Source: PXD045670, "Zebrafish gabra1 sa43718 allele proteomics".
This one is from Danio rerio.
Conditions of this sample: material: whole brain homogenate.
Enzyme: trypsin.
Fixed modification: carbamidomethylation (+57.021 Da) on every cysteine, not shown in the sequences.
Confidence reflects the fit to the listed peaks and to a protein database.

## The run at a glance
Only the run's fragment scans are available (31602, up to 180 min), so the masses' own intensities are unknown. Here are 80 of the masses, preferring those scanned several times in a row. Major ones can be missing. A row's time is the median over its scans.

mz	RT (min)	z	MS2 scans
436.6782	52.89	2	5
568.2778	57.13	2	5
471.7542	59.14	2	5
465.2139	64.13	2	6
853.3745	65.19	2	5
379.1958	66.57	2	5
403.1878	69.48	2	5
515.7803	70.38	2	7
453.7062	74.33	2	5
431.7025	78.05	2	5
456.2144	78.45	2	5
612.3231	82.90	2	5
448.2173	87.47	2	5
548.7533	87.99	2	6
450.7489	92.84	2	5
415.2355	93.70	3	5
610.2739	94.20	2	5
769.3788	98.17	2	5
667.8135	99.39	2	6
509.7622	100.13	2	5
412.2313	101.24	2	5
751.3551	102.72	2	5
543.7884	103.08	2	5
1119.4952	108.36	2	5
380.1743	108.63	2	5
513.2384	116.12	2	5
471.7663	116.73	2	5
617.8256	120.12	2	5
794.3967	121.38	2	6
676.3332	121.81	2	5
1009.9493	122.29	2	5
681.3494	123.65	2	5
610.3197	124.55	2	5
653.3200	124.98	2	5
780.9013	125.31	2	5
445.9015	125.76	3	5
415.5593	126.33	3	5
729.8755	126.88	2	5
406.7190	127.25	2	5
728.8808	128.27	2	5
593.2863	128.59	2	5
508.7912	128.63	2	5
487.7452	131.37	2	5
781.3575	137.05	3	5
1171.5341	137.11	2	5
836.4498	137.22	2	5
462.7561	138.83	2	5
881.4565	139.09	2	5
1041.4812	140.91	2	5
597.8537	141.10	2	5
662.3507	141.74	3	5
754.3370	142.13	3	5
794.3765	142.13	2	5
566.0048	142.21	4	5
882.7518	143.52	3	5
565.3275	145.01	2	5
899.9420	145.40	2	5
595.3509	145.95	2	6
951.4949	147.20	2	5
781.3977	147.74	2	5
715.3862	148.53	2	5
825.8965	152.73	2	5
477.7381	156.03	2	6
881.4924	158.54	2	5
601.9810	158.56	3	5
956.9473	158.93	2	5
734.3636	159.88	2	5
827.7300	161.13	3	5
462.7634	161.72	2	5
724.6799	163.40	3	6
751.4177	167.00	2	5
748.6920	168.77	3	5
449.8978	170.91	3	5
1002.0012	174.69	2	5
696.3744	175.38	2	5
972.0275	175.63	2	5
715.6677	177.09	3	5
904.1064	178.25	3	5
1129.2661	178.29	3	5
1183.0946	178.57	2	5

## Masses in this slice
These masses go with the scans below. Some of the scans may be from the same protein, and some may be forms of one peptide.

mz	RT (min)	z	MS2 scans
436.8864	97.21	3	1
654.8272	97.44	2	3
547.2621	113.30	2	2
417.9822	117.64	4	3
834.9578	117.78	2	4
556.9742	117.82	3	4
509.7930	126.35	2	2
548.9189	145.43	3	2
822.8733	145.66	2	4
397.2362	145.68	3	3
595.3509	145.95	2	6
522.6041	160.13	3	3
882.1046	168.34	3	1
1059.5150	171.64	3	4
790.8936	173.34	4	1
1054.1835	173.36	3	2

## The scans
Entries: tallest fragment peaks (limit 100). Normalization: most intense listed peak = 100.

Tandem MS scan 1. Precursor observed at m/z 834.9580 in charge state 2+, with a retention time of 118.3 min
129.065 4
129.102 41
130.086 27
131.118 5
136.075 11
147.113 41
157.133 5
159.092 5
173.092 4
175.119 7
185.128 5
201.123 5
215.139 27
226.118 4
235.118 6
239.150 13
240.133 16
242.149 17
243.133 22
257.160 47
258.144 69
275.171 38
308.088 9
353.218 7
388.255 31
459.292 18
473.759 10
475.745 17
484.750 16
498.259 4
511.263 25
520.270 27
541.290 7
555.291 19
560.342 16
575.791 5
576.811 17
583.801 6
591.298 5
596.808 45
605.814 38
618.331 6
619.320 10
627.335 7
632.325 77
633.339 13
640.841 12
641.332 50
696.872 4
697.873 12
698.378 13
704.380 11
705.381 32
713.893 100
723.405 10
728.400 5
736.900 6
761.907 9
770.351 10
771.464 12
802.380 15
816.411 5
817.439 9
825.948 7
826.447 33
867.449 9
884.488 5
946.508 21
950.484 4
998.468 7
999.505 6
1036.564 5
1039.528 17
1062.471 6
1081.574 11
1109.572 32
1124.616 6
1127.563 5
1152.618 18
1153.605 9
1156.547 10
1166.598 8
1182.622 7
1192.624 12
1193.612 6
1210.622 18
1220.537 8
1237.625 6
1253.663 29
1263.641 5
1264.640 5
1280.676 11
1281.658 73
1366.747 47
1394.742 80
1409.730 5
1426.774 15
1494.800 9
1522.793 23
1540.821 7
Likeliest peptide: LEPHRAELYTALQK, 99%
Annotated peaks:
mz,ion
713.89,y12²⁺
1394.74,b12
632.33,b11-H2O²⁺
1281.66,b11
258.14,y2-NH3
641.33,b11²⁺
257.16,y2-H2O
1366.75,a12
596.81,b10-H2O²⁺
147.11,y1
129.10,y1-H2O
275.17,y2
605.81,b10²⁺
826.45,parent-NH3²⁺
1109.57,b9
388.26,y3
1253.66,a11
215.14,a2
130.09,y1-NH3
1522.79,b13
243.13,b2
946.51,b8
555.29,b9²⁺
1210.62,b10
459.29,y4
242.15,internal LQ
560.34,y5
1426.77,y12
633.34,b5
698.38,b12²⁺+i
697.87,b12²⁺
1081.57,a9
704.38,b6
136.08,imm Y
473.76,b8²⁺
723.41,y6
1494.80,a13
761.91,b13²⁺
825.95,parent-H2O²⁺
1182.62,a10
235.12,internal PH
591.30,internal PHRAE
157.13,internal AL-CO
185.13,internal AL
1036.56,y9
1264.64,b11-NH3
1263.64,b11-H2O
173.09,internal TA

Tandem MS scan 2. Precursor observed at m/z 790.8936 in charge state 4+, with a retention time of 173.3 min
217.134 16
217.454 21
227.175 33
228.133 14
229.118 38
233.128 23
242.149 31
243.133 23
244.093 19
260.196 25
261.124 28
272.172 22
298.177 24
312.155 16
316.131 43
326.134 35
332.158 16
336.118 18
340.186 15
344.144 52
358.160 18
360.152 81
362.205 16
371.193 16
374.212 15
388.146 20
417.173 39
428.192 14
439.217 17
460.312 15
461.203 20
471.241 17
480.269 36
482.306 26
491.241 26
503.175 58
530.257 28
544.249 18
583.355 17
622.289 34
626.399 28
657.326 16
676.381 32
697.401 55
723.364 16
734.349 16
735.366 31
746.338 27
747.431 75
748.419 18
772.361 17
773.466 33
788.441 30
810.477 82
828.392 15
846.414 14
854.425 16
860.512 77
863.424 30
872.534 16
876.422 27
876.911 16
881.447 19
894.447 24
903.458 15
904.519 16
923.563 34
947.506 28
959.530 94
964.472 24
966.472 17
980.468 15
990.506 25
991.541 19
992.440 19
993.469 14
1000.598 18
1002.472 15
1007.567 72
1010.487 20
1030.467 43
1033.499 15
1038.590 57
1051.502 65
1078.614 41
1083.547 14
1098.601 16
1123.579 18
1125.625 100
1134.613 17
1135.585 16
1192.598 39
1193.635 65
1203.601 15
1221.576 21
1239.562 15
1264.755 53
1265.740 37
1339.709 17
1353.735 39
Likeliest peptide: LQEYAQTTSQALTPYAETISTQLMENTK, 90%
Annotated peaks:
mz,ion
1051.50,y9
622.29,y5
242.15,b2
735.37,y6
863.42,y7
491.24,y4
964.47,y8
1221.58,b11
362.21,y3
854.43,y15-H2O²⁺
371.19,b3
1033.50,y9-H2O
846.41,y7-NH3

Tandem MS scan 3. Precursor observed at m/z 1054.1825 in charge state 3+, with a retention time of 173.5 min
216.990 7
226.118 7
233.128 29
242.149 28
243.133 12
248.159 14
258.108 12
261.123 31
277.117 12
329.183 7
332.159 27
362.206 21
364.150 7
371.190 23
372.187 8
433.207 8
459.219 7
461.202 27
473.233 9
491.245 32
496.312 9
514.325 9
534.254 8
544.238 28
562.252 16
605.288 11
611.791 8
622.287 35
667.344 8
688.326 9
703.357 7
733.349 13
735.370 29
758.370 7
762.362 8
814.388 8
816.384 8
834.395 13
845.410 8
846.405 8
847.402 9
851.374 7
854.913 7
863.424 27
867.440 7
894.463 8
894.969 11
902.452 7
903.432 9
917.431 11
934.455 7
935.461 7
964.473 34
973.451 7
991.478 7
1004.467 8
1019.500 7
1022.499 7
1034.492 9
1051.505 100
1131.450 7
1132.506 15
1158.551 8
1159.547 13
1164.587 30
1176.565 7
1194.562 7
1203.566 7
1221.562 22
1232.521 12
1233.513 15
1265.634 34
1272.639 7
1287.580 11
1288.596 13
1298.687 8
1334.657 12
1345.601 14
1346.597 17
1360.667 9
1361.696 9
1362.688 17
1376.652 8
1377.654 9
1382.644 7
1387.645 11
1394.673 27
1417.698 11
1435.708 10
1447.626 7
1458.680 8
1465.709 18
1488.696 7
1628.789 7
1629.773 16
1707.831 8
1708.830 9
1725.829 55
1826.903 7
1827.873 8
The same neutral mass as scan 2, in a different charge state and at about the same time. Shared peaks include scan 2's b11, y3, y4, y5, y6, y7, y8 and y9.
Likeliest peptide: LQEYAQTTSQALTPYAETISTQLMENTK, 99%
Annotated peaks:
mz,ion
1051.51,y9
1725.83,y15
622.29,y5
964.47,y8
1265.63,y11
491.25,y4
261.12,internal PY
1164.59,y10
233.13,internal PY-CO
735.37,y6
242.15,b2
863.42,y7
1394.67,y12
332.16,internal PYA
461.20,internal PYAE
371.19,b3
1221.56,b11
362.21,y3
1465.71,y13
562.25,internal PYAET
1132.51,b10-H2O
248.16,y2
834.40,b7
733.35,b6
258.11,internal QE
1334.66,b12
605.29,b5
917.43,b8-H2O
1417.70,b13-H2O
1435.71,b13
1708.83,y15-NH3
1377.65,y12-NH3
847.40,y7-NH3+i
1034.49,y9-NH3
473.23,y4-H2O
846.41,y7-NH3
1376.65,y12-H2O
816.38,b7-H2O
1004.47,b9-H2O
845.41,y7-H2O
534.25,b4
1707.83,y15-H2O
433.21,internal TPYA
854.91,y15-NH3²⁺
364.15,internal EYA
1628.79,y14
1826.90,y16
1203.57,b11-H2O

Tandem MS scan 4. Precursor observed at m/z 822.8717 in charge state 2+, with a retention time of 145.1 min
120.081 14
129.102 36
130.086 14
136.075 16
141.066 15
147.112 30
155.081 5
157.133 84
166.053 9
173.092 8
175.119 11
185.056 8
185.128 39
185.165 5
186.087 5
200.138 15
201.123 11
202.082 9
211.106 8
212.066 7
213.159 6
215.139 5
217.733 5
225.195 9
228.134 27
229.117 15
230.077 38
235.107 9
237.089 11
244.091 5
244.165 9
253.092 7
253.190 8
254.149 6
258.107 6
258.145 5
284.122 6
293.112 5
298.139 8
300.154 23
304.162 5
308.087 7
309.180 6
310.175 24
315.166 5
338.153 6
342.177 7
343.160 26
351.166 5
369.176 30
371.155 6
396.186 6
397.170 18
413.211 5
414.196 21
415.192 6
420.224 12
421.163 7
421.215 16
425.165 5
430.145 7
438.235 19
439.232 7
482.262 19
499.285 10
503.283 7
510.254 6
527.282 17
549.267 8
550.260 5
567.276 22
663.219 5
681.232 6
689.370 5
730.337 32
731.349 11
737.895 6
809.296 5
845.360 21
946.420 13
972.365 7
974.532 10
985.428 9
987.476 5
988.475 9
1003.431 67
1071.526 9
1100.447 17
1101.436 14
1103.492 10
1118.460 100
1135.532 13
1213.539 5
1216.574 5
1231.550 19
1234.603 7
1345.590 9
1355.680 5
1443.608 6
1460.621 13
Likeliest peptide: ALDNLDGTDYEQYK, 99%
Annotated peaks:
mz,ion
1118.46,y9
157.13,a2
1003.43,y8
185.13,b2
230.08,internal DN
129.10,y1-H2O
730.34,y5
147.11,y1
228.13,internal NL
343.16,internal LDN
310.18,y2
300.15,b3
567.28,y4
845.36,y6
414.20,b4
438.24,y3
1231.55,y10
397.17,b4-NH3
527.28,b5
1100.45,y9-H2O
136.08,imm Y
229.12,internal LD
200.14,internal NL-CO
1101.44,y9-NH3
130.09,y1-NH3
946.42,y7
1460.62,y12
420.22,y3-H2O
201.12,internal LD-CO
499.29,a5
985.43,y8-H2O
202.08,internal DN-CO
1345.59,y11
549.27,y4-H2O
396.19,b4-H2O
510.25,b5-NH3
258.11,internal EQ
293.11,internal YE
1213.54,y10-H2O

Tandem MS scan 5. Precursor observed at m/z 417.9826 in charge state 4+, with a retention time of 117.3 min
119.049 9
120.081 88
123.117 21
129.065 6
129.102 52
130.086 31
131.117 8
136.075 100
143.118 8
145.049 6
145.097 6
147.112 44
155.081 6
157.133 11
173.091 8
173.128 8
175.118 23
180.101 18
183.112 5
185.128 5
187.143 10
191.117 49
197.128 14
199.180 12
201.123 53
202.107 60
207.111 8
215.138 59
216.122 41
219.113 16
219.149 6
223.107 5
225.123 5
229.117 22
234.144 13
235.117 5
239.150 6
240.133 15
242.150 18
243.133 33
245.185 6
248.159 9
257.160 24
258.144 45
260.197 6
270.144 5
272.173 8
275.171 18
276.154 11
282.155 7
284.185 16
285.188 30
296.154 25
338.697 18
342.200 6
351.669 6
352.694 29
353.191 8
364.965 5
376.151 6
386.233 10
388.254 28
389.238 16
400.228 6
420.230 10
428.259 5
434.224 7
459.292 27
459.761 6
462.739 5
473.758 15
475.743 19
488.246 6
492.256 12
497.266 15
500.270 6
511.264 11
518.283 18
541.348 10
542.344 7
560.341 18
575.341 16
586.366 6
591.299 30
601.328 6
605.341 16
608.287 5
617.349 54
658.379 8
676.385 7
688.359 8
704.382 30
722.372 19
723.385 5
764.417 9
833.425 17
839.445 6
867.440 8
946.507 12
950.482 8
Same neutral mass as scan 1, at another charge. Shared peaks include that scan's b6, b8, b8²⁺, y1, y2, y3, y4 and y5.
Likeliest peptide: LEPHRAELYTALQK, 99%
Annotated peaks:
mz,ion
136.08,imm Y
215.14,a2
129.10,y1-H2O
258.14,y2-NH3
147.11,y1
243.13,b2
130.09,y1-NH3
591.30,internal PHRAE
704.38,b6
352.69,b6²⁺
388.25,y3
459.29,y4
257.16,y2-H2O
560.34,y5
275.17,y2
833.43,b7
473.76,b8²⁺
946.51,b8
676.39,a6
225.12,b2-H2O

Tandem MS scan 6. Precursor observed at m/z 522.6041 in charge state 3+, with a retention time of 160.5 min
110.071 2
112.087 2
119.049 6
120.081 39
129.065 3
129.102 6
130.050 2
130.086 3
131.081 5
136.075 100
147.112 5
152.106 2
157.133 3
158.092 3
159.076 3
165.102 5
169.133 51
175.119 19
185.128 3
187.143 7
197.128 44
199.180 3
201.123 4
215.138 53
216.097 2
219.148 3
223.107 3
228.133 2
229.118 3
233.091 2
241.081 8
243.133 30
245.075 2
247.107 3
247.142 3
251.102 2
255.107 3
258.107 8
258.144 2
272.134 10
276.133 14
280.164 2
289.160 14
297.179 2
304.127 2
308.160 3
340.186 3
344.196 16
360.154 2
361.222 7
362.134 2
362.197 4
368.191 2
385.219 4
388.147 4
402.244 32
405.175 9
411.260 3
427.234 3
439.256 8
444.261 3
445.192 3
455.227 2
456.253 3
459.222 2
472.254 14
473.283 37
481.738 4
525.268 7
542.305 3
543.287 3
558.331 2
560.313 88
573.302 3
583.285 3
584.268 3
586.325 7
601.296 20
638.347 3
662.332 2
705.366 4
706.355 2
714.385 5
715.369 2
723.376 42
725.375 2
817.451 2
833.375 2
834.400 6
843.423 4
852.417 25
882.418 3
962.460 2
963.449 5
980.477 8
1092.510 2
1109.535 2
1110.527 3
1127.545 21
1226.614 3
Likeliest peptide: LEPVFQEYSALNR, 99%
Annotated peaks:
mz,ion
136.08,imm Y
560.31,y5
215.14,a2
169.13,internal PV-CO
197.13,internal PV
723.38,y6
120.08,imm F
473.28,y4
402.24,y3
243.13,b2
852.42,y7
1127.55,y9
601.30,internal PVFQE
175.12,y1
344.20,internal PVF
289.16,y2
472.25,internal PVFQ
276.13,internal FQ
272.13,y2-NH3
405.18,internal FQE
980.48,y8
439.26,b4
258.11,internal QE
586.33,b5
714.39,b6
963.45,y8-NH3
131.08,internal SA-CO
481.74,y8-H2O²⁺
385.22,y3-NH3
843.42,b7
705.37,y6-H2O
340.19,b3
159.08,internal SA
247.14,internal VF
219.15,internal VF-CO
158.09,y1-NH3
223.11,internal YS-CO
157.13,internal AL-CO
542.31,y5-H2O
456.25,y4-NH3
1110.53,y9-NH3
185.13,internal AL
411.26,a4
543.29,y5-NH3
1226.61,y10
1109.54,y9-H2O
228.13,internal LN
962.46,y8-H2O
251.10,internal YS
558.33,a5
233.09,internal YS-H2O
706.36,y6-NH3
112.09,imm R-NH3
662.33,y11²⁺

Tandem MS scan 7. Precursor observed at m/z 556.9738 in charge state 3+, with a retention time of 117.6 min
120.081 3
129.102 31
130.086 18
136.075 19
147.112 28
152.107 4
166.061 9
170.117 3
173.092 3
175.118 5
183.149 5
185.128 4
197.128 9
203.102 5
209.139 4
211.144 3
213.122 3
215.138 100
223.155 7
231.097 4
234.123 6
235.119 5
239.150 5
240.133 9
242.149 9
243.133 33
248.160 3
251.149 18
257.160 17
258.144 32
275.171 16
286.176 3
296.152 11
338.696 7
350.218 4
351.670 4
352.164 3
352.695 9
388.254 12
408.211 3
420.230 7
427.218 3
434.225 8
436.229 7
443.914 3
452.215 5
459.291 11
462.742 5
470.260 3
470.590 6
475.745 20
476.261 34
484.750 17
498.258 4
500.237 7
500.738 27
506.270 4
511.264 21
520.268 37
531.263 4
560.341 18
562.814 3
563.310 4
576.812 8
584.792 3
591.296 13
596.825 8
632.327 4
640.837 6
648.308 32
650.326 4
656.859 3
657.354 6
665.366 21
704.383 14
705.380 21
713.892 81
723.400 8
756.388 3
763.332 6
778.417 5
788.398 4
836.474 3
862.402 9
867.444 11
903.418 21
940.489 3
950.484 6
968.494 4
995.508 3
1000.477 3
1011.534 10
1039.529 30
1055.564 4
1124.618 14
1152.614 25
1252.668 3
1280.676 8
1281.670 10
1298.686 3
The same neutral mass as scan 5, in a different charge state and at about the same time. Shared peaks include that scan's b2, b6, b6²⁺, y1, y2, y3, y4 and y5.
Likeliest peptide: LEPHRAELYTALQK, 99%
Annotated peaks:
mz,ion
215.14,a2
713.89,y12²⁺
476.26,y12³⁺
243.13,b2
258.14,y2-NH3
129.10,y1-H2O
147.11,y1
665.37,y11²⁺
136.08,imm Y
130.09,y1-NH3
560.34,y5
257.16,y2-H2O
275.17,y2
704.38,b6
591.30,internal PHRAE
388.25,y3
459.29,y4
352.70,b6²⁺
242.15,internal LQ
723.40,y6
235.12,internal PH
778.42,y13²⁺
632.33,b11-H2O²⁺
185.13,internal AL
443.91,y11³⁺
173.09,internal TA
286.18,internal TAL
408.21,b7-H2O²⁺

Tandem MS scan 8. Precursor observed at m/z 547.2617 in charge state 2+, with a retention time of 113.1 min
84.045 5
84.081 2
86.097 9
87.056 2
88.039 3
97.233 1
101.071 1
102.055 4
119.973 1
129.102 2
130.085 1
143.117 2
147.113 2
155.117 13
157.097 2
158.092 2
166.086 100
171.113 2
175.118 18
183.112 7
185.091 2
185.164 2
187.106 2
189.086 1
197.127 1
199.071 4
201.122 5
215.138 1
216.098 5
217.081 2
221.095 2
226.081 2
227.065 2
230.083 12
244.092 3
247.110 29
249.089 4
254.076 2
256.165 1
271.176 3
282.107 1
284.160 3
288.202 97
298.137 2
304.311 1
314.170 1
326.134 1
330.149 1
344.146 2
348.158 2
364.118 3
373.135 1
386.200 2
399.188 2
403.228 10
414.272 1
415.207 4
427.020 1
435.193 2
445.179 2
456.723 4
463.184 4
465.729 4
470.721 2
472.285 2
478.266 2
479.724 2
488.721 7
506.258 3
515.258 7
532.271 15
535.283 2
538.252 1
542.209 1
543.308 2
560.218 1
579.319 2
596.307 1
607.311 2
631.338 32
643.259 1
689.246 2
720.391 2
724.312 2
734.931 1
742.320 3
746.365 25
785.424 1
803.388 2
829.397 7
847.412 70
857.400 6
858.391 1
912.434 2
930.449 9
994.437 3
Likeliest peptide: VM(ox)TDVEDLR, 99%
Annotated peaks:
mz,ion
288.20,y2
847.41,y7
631.34,y5
247.11,b2
746.37,y6
175.12,y1
532.27,y4
403.23,y3
86.10,imm L/I
930.45,y8-CH4SO
488.72,y8-H2O²⁺
829.40,y7-H2O
515.26,parent-CH4SO²⁺
183.11,b2-CH4SO
84.05,imm E-H2O
199.07,internal TD-H2O
102.06,imm E
463.18,b4
249.09,internal M(ox)T
415.21,y7-H2O²⁺
742.32,b7-CH4SO
271.18,y2-NH3
284.16,b3-CH4SO
88.04,imm D
364.12,internal M(ox)TD
158.09,y1-NH3
348.16,b3
399.19,b4-CH4SO
221.10,internal M(ox)T-CO
386.20,y3-NH3
217.08,internal TD
344.15,internal DVE
326.13,internal DVE-H2O
330.15,b3-H2O
538.25,parent-H2O²⁺
189.09,internal TD-CO

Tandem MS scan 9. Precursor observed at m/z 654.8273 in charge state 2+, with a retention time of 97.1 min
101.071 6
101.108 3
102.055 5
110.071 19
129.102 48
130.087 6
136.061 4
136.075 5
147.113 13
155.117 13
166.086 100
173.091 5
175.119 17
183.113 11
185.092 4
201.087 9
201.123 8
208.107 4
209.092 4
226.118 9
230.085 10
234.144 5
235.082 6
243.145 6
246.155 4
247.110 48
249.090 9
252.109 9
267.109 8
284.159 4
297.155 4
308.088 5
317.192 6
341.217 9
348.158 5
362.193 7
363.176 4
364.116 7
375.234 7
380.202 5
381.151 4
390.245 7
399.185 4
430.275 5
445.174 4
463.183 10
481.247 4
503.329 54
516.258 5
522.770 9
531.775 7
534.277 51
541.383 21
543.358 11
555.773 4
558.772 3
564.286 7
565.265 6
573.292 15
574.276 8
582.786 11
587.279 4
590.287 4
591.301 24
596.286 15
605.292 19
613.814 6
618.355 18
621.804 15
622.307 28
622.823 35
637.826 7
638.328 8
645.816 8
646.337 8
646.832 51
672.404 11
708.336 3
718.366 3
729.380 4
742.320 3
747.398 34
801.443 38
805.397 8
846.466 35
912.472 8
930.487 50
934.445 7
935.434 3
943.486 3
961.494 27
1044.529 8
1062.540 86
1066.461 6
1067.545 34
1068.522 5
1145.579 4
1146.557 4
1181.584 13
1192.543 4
Compared with scan 8, the neutral mass is about 215.13 Da heavier. Shared peaks include scan 8's b2, b3 and b4. Moved by the same mass: scan 8's y1 to 390.25 (y3 here), y2 to 503.33 (y4 here), y3 to 618.36 (y5 here), y4 to 747.40 (y6 here), y5 to 846.47 (y7 here).
Likeliest peptide: VM(ox)TDVEDLRSK, 99%
Annotated peaks:
mz,ion
1062.54,y9
503.33,y4
129.10,y1-H2O
247.11,b2
622.82,parent-CH4SO²⁺
846.47,y7
747.40,y6
961.49,y8
605.29,y10²⁺
618.36,y5
596.29,y10-H2O²⁺
573.29,y10-CH4SO²⁺
147.11,y1
183.11,b2-CH4SO
463.18,b4
522.77,y9-H2O²⁺
1044.53,y9-H2O
645.82,parent-H2O²⁺
531.78,y9²⁺
364.12,internal M(ox)TD
390.25,y3
130.09,y1-NH3
102.06,imm E
348.16,b3
234.14,y2
481.25,y8²⁺
1145.58,y10-CH4SO
1192.54,y10-NH3
445.17,b4-H2O
399.19,b4-CH4SO
284.16,b3-CH4SO
101.11,imm K
742.32,b7-CH4SO
943.49,y8-H2O
Probable co-eluting peptide: KNHEEELLAAR [z=2] - y1 175.12, b2 243.15, y2 246.16, y3 317.19, b3 380.20, y4 430.28, y5 543.36, y6 672.40, y7 801.44, y8 930.49, y9 1067.55, y10 1181.58

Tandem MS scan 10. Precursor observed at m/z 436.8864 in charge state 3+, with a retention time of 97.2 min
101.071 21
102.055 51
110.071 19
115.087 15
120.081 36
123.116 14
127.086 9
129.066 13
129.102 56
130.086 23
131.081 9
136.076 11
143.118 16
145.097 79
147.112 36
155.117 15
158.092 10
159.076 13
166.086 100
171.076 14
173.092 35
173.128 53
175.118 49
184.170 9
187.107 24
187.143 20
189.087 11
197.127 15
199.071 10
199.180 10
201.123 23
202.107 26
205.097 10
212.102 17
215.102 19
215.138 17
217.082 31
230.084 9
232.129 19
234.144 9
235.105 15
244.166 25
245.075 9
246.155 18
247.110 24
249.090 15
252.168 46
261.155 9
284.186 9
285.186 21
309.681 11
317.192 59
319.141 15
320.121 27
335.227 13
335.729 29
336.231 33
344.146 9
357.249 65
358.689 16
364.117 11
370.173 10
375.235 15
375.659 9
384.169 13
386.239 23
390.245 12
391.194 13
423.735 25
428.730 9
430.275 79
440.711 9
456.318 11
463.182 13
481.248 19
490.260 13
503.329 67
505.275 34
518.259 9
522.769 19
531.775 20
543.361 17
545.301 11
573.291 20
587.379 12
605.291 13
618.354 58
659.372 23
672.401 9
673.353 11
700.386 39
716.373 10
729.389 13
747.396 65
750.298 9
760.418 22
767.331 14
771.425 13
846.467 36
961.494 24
The same neutral mass as scan 9, at another charge and at about the same time. Recurring here: scan 9's y4, y5, y6, y7, y8, y8²⁺, y9²⁺ and y10²⁺.
Likeliest peptide: VM(ox)TDVEDLRSK, 99%
Annotated peaks:
mz,ion
503.33,y4
747.40,y6
618.35,y5
129.10,y1-H2O
102.06,imm E
252.17,y4²⁺
846.47,y7
147.11,y1
423.74,y7²⁺
247.11,b2
961.49,y8
130.09,y1-NH3
531.78,y9²⁺
573.29,y10-CH4SO²⁺
522.77,y9-H2O²⁺
481.25,y8²⁺
605.29,y10²⁺
729.39,y6-H2O
463.18,b4
390.25,y3
309.68,y5²⁺
364.12,internal M(ox)TD
344.15,internal DVE
234.14,y2
Probable co-eluting peptide: KNHEEELLAAR [z=3] - y1 175.12, y2 246.16, y3 317.19, y4 430.28, y5 543.36, y6 672.40, b6 767.33

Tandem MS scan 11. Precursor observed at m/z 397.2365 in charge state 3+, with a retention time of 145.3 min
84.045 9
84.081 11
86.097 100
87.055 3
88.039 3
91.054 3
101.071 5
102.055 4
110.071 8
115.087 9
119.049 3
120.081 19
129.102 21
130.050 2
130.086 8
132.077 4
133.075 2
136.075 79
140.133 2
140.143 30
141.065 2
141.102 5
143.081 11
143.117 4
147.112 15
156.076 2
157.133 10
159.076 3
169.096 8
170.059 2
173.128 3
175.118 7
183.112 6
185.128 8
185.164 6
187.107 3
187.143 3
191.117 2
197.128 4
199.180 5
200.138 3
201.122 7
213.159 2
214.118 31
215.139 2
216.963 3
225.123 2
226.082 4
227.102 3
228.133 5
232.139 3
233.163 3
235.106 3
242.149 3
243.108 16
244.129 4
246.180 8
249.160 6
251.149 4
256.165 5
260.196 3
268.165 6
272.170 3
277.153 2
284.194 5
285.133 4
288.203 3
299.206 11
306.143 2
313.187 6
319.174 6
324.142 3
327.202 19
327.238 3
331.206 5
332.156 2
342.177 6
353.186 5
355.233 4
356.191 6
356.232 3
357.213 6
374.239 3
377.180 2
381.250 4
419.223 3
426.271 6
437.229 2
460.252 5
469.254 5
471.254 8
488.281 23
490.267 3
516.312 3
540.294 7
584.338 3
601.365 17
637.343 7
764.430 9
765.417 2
Likeliest peptide: AAALVYLNQVK, 99%
Annotated peaks:
mz,ion
86.10,imm L/I
136.08,imm Y
214.12,b3
488.28,y4
129.10,y1-H2O
327.20,b4
601.37,y5
243.11,internal NQ
147.11,y1
299.21,a4
143.08,b2
84.08,imm K-NH3
157.13,internal AL-CO
115.09,a2
764.43,y6
84.05,imm Q-NH3
246.18,y2
185.13,internal AL
130.09,y1-NH3
471.25,y4-NH3
356.19,internal LNQ
342.18,internal NQV
357.21,y3-NH3
426.27,b5
249.16,internal YL-CO
185.16,internal LV-CO
228.13,internal LN
101.07,imm Q
284.19,internal ALV
256.17,internal AAL
355.23,internal AALV
490.27,internal VYLN
87.06,imm N
374.24,y3
200.14,internal LN-CO
584.34,y5-NH3
277.15,internal YL
213.16,internal LV

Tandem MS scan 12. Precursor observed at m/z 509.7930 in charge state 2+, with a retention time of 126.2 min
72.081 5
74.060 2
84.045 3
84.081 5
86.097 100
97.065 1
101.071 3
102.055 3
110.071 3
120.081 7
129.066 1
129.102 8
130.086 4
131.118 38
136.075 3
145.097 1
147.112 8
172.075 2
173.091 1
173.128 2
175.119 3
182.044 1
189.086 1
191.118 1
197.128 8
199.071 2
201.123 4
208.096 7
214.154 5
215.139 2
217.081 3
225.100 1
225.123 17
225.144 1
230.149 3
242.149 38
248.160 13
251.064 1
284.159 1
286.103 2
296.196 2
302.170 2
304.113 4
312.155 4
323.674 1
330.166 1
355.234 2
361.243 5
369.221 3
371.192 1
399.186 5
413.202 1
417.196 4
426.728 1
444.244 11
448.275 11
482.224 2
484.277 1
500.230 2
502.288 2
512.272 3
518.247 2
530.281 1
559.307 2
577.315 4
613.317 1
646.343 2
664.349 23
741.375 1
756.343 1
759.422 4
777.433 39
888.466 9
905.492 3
Likeliest peptide: LQLSESLTK, 99%
Annotated peaks:
mz,ion
86.10,imm L/I
777.43,y7
242.15,b2
664.35,y6
225.12,b2-NH3
248.16,y2
448.28,y4
444.24,y8-H2O²⁺
888.47,y8-NH3
197.13,internal LT-H2O
129.10,y1-H2O
147.11,y1
84.08,imm K-NH3
214.15,a2
361.24,y3
201.12,internal LS
577.32,y5
304.11,internal SES
417.20,internal LSES
312.16,internal LSE-H2O
130.09,y1-NH3
759.42,y7-H2O
217.08,internal SE
230.15,y2-H2O
905.49,y8
102.06,imm E
84.05,imm E-H2O
101.07,imm Q
302.17,internal SLT
286.10,internal SES-H2O
173.13,internal LS-CO
215.14,internal LT
646.34,y6-H2O
355.23,b3
199.07,internal SE-H2O
559.31,y5-H2O
74.06,imm T
323.67,y6-H2O²⁺
284.16,internal SLT-H2O
189.09,internal SE-CO
330.17,internal LSE

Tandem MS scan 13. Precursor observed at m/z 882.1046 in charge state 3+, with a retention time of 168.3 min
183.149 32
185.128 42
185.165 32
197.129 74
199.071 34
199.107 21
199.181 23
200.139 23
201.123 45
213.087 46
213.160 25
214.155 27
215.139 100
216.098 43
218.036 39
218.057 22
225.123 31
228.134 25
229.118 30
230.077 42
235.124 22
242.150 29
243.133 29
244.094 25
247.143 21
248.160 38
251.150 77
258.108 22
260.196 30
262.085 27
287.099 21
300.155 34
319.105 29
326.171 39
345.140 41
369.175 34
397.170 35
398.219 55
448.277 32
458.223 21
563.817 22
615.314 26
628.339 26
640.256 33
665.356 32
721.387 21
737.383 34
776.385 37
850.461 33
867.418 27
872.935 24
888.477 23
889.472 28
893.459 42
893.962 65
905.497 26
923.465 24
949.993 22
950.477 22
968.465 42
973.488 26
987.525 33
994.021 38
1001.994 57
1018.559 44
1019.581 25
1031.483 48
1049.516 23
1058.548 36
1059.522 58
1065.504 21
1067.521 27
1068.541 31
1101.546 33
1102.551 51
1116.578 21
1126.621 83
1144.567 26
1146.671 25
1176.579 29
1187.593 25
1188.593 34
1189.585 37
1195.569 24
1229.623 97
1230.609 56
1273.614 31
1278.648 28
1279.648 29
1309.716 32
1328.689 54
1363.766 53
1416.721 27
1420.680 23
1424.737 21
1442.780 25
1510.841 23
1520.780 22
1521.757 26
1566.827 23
Against scan 4, the neutral mass is about 999.56 Da heavier. The peaks in common include that scan's b2 and b3. Shifted by that mass: scan 4's y1 to 1146.67 (y10 here), y2 to 1309.72 (y11 here), y4 to 1566.83 (y13 here).
Likeliest peptide: ALDNLDGTDYEQYKLQLSESLTK, 99%
Annotated peaks:
mz,ion
1059.52,y18²⁺
1001.99,y17²⁺
1230.61,y21²⁺
1018.56,y9
185.13,b2
248.16,y2
397.17,b4-NH3
300.16,b3
448.28,y4
1309.72,y11
905.50,y8
973.49,y16²⁺
1146.67,y10
1566.83,y13
888.48,y8-NH3
Probable co-eluting peptide: ELGDNESISQEIVGNAHIENYALK [z=3] - b2 243.13, y2 260.20, y6 737.38, y7 850.46, y8 987.53, y11 1229.62, y12 1328.69

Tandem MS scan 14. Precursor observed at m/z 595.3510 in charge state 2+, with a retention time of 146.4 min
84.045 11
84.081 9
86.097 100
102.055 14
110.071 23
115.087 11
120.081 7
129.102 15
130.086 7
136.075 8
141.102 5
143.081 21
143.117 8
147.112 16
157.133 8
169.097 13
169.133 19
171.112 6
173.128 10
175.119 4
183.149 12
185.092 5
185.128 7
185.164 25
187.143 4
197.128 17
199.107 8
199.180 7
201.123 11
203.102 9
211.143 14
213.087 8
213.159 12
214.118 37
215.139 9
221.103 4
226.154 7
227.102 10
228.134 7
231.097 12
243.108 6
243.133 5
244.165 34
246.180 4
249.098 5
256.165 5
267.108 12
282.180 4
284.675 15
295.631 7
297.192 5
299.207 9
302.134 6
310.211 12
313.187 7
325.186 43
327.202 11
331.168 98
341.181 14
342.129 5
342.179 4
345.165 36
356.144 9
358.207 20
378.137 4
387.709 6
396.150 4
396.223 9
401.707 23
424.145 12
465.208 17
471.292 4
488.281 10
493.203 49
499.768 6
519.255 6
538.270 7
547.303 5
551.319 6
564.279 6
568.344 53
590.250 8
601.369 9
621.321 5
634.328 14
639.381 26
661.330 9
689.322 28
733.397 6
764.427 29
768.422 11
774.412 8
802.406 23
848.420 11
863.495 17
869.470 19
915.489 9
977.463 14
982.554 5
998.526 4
Same neutral mass as scan 11, in a different charge state. Recurring here: scan 11's b2, b3, b4, y1, y2, y4, y5 and y6.
Likeliest peptide: AAALVYLNQVK, 99%
Annotated peaks:
mz,ion
86.10,imm L/I
214.12,b3
764.43,y6
143.08,b2
863.50,y7
147.11,y1
129.10,y1-H2O
115.09,a2
84.05,imm Q-NH3
327.20,b4
488.28,y4
601.37,y5
84.08,imm K-NH3
299.21,a4
136.08,imm Y
130.09,y1-NH3
551.32,y10-NH3²⁺
519.26,internal YLNQ
256.17,internal AAL
246.18,y2

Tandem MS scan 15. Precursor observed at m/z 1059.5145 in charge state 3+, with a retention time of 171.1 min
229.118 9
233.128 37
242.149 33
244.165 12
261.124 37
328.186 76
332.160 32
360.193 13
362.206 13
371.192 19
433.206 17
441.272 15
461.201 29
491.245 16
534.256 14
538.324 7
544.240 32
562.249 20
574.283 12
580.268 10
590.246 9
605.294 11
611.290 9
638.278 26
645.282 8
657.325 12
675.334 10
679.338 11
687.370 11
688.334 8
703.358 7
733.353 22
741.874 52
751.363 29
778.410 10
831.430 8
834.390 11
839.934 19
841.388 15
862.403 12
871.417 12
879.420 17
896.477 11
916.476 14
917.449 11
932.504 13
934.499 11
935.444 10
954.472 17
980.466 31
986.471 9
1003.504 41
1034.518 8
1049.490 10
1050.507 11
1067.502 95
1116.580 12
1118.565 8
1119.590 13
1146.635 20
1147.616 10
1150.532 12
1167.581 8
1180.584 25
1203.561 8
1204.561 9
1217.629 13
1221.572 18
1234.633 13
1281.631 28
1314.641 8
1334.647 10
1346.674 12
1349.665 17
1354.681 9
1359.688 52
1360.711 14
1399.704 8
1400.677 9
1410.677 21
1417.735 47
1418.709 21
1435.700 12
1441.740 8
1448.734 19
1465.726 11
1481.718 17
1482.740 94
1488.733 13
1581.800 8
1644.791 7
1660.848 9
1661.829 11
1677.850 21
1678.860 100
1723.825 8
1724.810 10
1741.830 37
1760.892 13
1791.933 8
Against scan 2, this peptide measures about 15.98 Da heavier. Shared peaks include that scan's b2, b3, b11, y3 and y4. Moved by the same mass: that scan's y5 to 638.28, y7 to 879.42, y8 to 980.47, y9 to 1067.50.
Likeliest peptide: LQEYAQTTSQALTPYAETISTQLM(ox)ENTK, 99%
Annotated peaks:
mz,ion
1067.50,y9
1003.50,y9-CH4SO
1741.83,y15
242.15,b2
332.16,internal PYA
980.47,y8
751.36,y6
461.20,internal PYAE
1281.63,y11
638.28,y5
1180.58,y10
733.35,b6
1410.68,y12
562.25,internal PYAET
371.19,b3
1221.57,b11
879.42,y7
1481.72,y13
433.21,internal TPYA
491.25,y4
916.48,y8-CH4SO
534.26,b4
362.21,y3
1217.63,y11-CH4SO
862.40,y7-NH3
1116.58,y10-CH4SO
1346.67,y12-CH4SO
871.42,y15²⁺
574.28,y5-CH4SO
1150.53,b10
1435.70,b13
605.29,b5
834.39,b7
687.37,y6-CH4SO
1049.49,y9-H2O
675.33,internal PYAETI
1724.81,y15-NH3
1334.65,b12
935.44,b8
1204.56,b11-H2O+i
1203.56,b11-H2O
1723.83,y15-H2O
1644.79,y14

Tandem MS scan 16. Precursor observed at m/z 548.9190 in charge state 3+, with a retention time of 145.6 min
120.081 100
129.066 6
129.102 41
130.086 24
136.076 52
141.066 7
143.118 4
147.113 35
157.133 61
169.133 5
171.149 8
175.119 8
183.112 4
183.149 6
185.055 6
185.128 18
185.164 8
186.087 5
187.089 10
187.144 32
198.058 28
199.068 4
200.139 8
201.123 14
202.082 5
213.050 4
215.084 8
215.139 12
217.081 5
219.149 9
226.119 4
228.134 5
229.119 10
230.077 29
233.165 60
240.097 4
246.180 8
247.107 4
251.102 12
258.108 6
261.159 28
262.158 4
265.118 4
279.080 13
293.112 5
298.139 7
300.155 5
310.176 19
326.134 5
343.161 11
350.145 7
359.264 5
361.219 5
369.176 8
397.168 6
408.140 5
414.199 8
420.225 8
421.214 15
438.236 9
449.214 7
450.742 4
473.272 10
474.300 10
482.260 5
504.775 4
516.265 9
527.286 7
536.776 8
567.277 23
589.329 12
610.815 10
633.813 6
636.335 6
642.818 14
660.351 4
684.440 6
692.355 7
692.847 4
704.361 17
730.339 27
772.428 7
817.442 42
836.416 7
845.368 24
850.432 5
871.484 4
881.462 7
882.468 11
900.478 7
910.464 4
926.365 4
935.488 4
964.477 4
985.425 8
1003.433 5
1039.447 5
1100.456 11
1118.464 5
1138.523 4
The same neutral mass as scan 4, in a different charge state and at about the same time. The peaks in common include that scan's y1, y2, y3, y4, y5, y6, y8 and y9.
Likeliest peptide: ALDNLDGTDYEQYK, 99%
Annotated peaks:
mz,ion
157.13,a2
136.08,imm Y
129.10,y1-H2O
147.11,y1
730.34,y5
130.09,y1-NH3
845.37,y6
567.28,y4
310.18,y2
185.13,b2
343.16,internal LDN
1100.46,y9-H2O
438.24,y3
414.20,b4
420.23,y3-H2O
985.43,y8-H2O
527.29,b5
397.17,b4-NH3
1003.43,y8
300.16,b3
1118.46,y9
408.14,internal DYE

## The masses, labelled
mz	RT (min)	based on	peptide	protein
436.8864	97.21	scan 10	VM(ox)TDVEDLRSK	apoa1a
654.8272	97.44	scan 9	VM(ox)TDVEDLRSK	apoa1a
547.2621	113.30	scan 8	VM(ox)TDVEDLR	apoa1a
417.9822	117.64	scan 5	LEPHRAELYTALQK	apoa1a
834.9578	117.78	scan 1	LEPHRAELYTALQK	apoa1a
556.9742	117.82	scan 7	LEPHRAELYTALQK	apoa1a
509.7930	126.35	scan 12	LQLSESLTK	apoa1a
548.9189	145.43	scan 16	ALDNLDGTDYEQYK	apoa1a
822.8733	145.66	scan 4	ALDNLDGTDYEQYK	apoa1a
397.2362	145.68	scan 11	AAALVYLNQVK	apoa1a
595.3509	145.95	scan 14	AAALVYLNQVK	apoa1a
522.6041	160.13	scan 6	LEPVFQEYSALNR	apoa1a
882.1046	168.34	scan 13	ALDNLDGTDYEQYKLQLSESLTK	apoa1a
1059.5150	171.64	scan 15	LQEYAQTTSQALTPYAETISTQLM(ox)ENTK	apoa1a
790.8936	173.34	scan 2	LQEYAQTTSQALTPYAETISTQLMENTK	apoa1a
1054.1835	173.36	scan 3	LQEYAQTTSQALTPYAETISTQLMENTK	apoa1a

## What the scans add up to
- Scans 1, 2, 3, 4, 5, 6, 7, 8, 9, 10, 11, 12, 13, 14, 15 and 16: 9 peptides of Apolipoprotein A-Ia (apoa1a, O42363). These scans cover residues 34-44, 50-100, 106-130 and 139-151 of its 262 residues.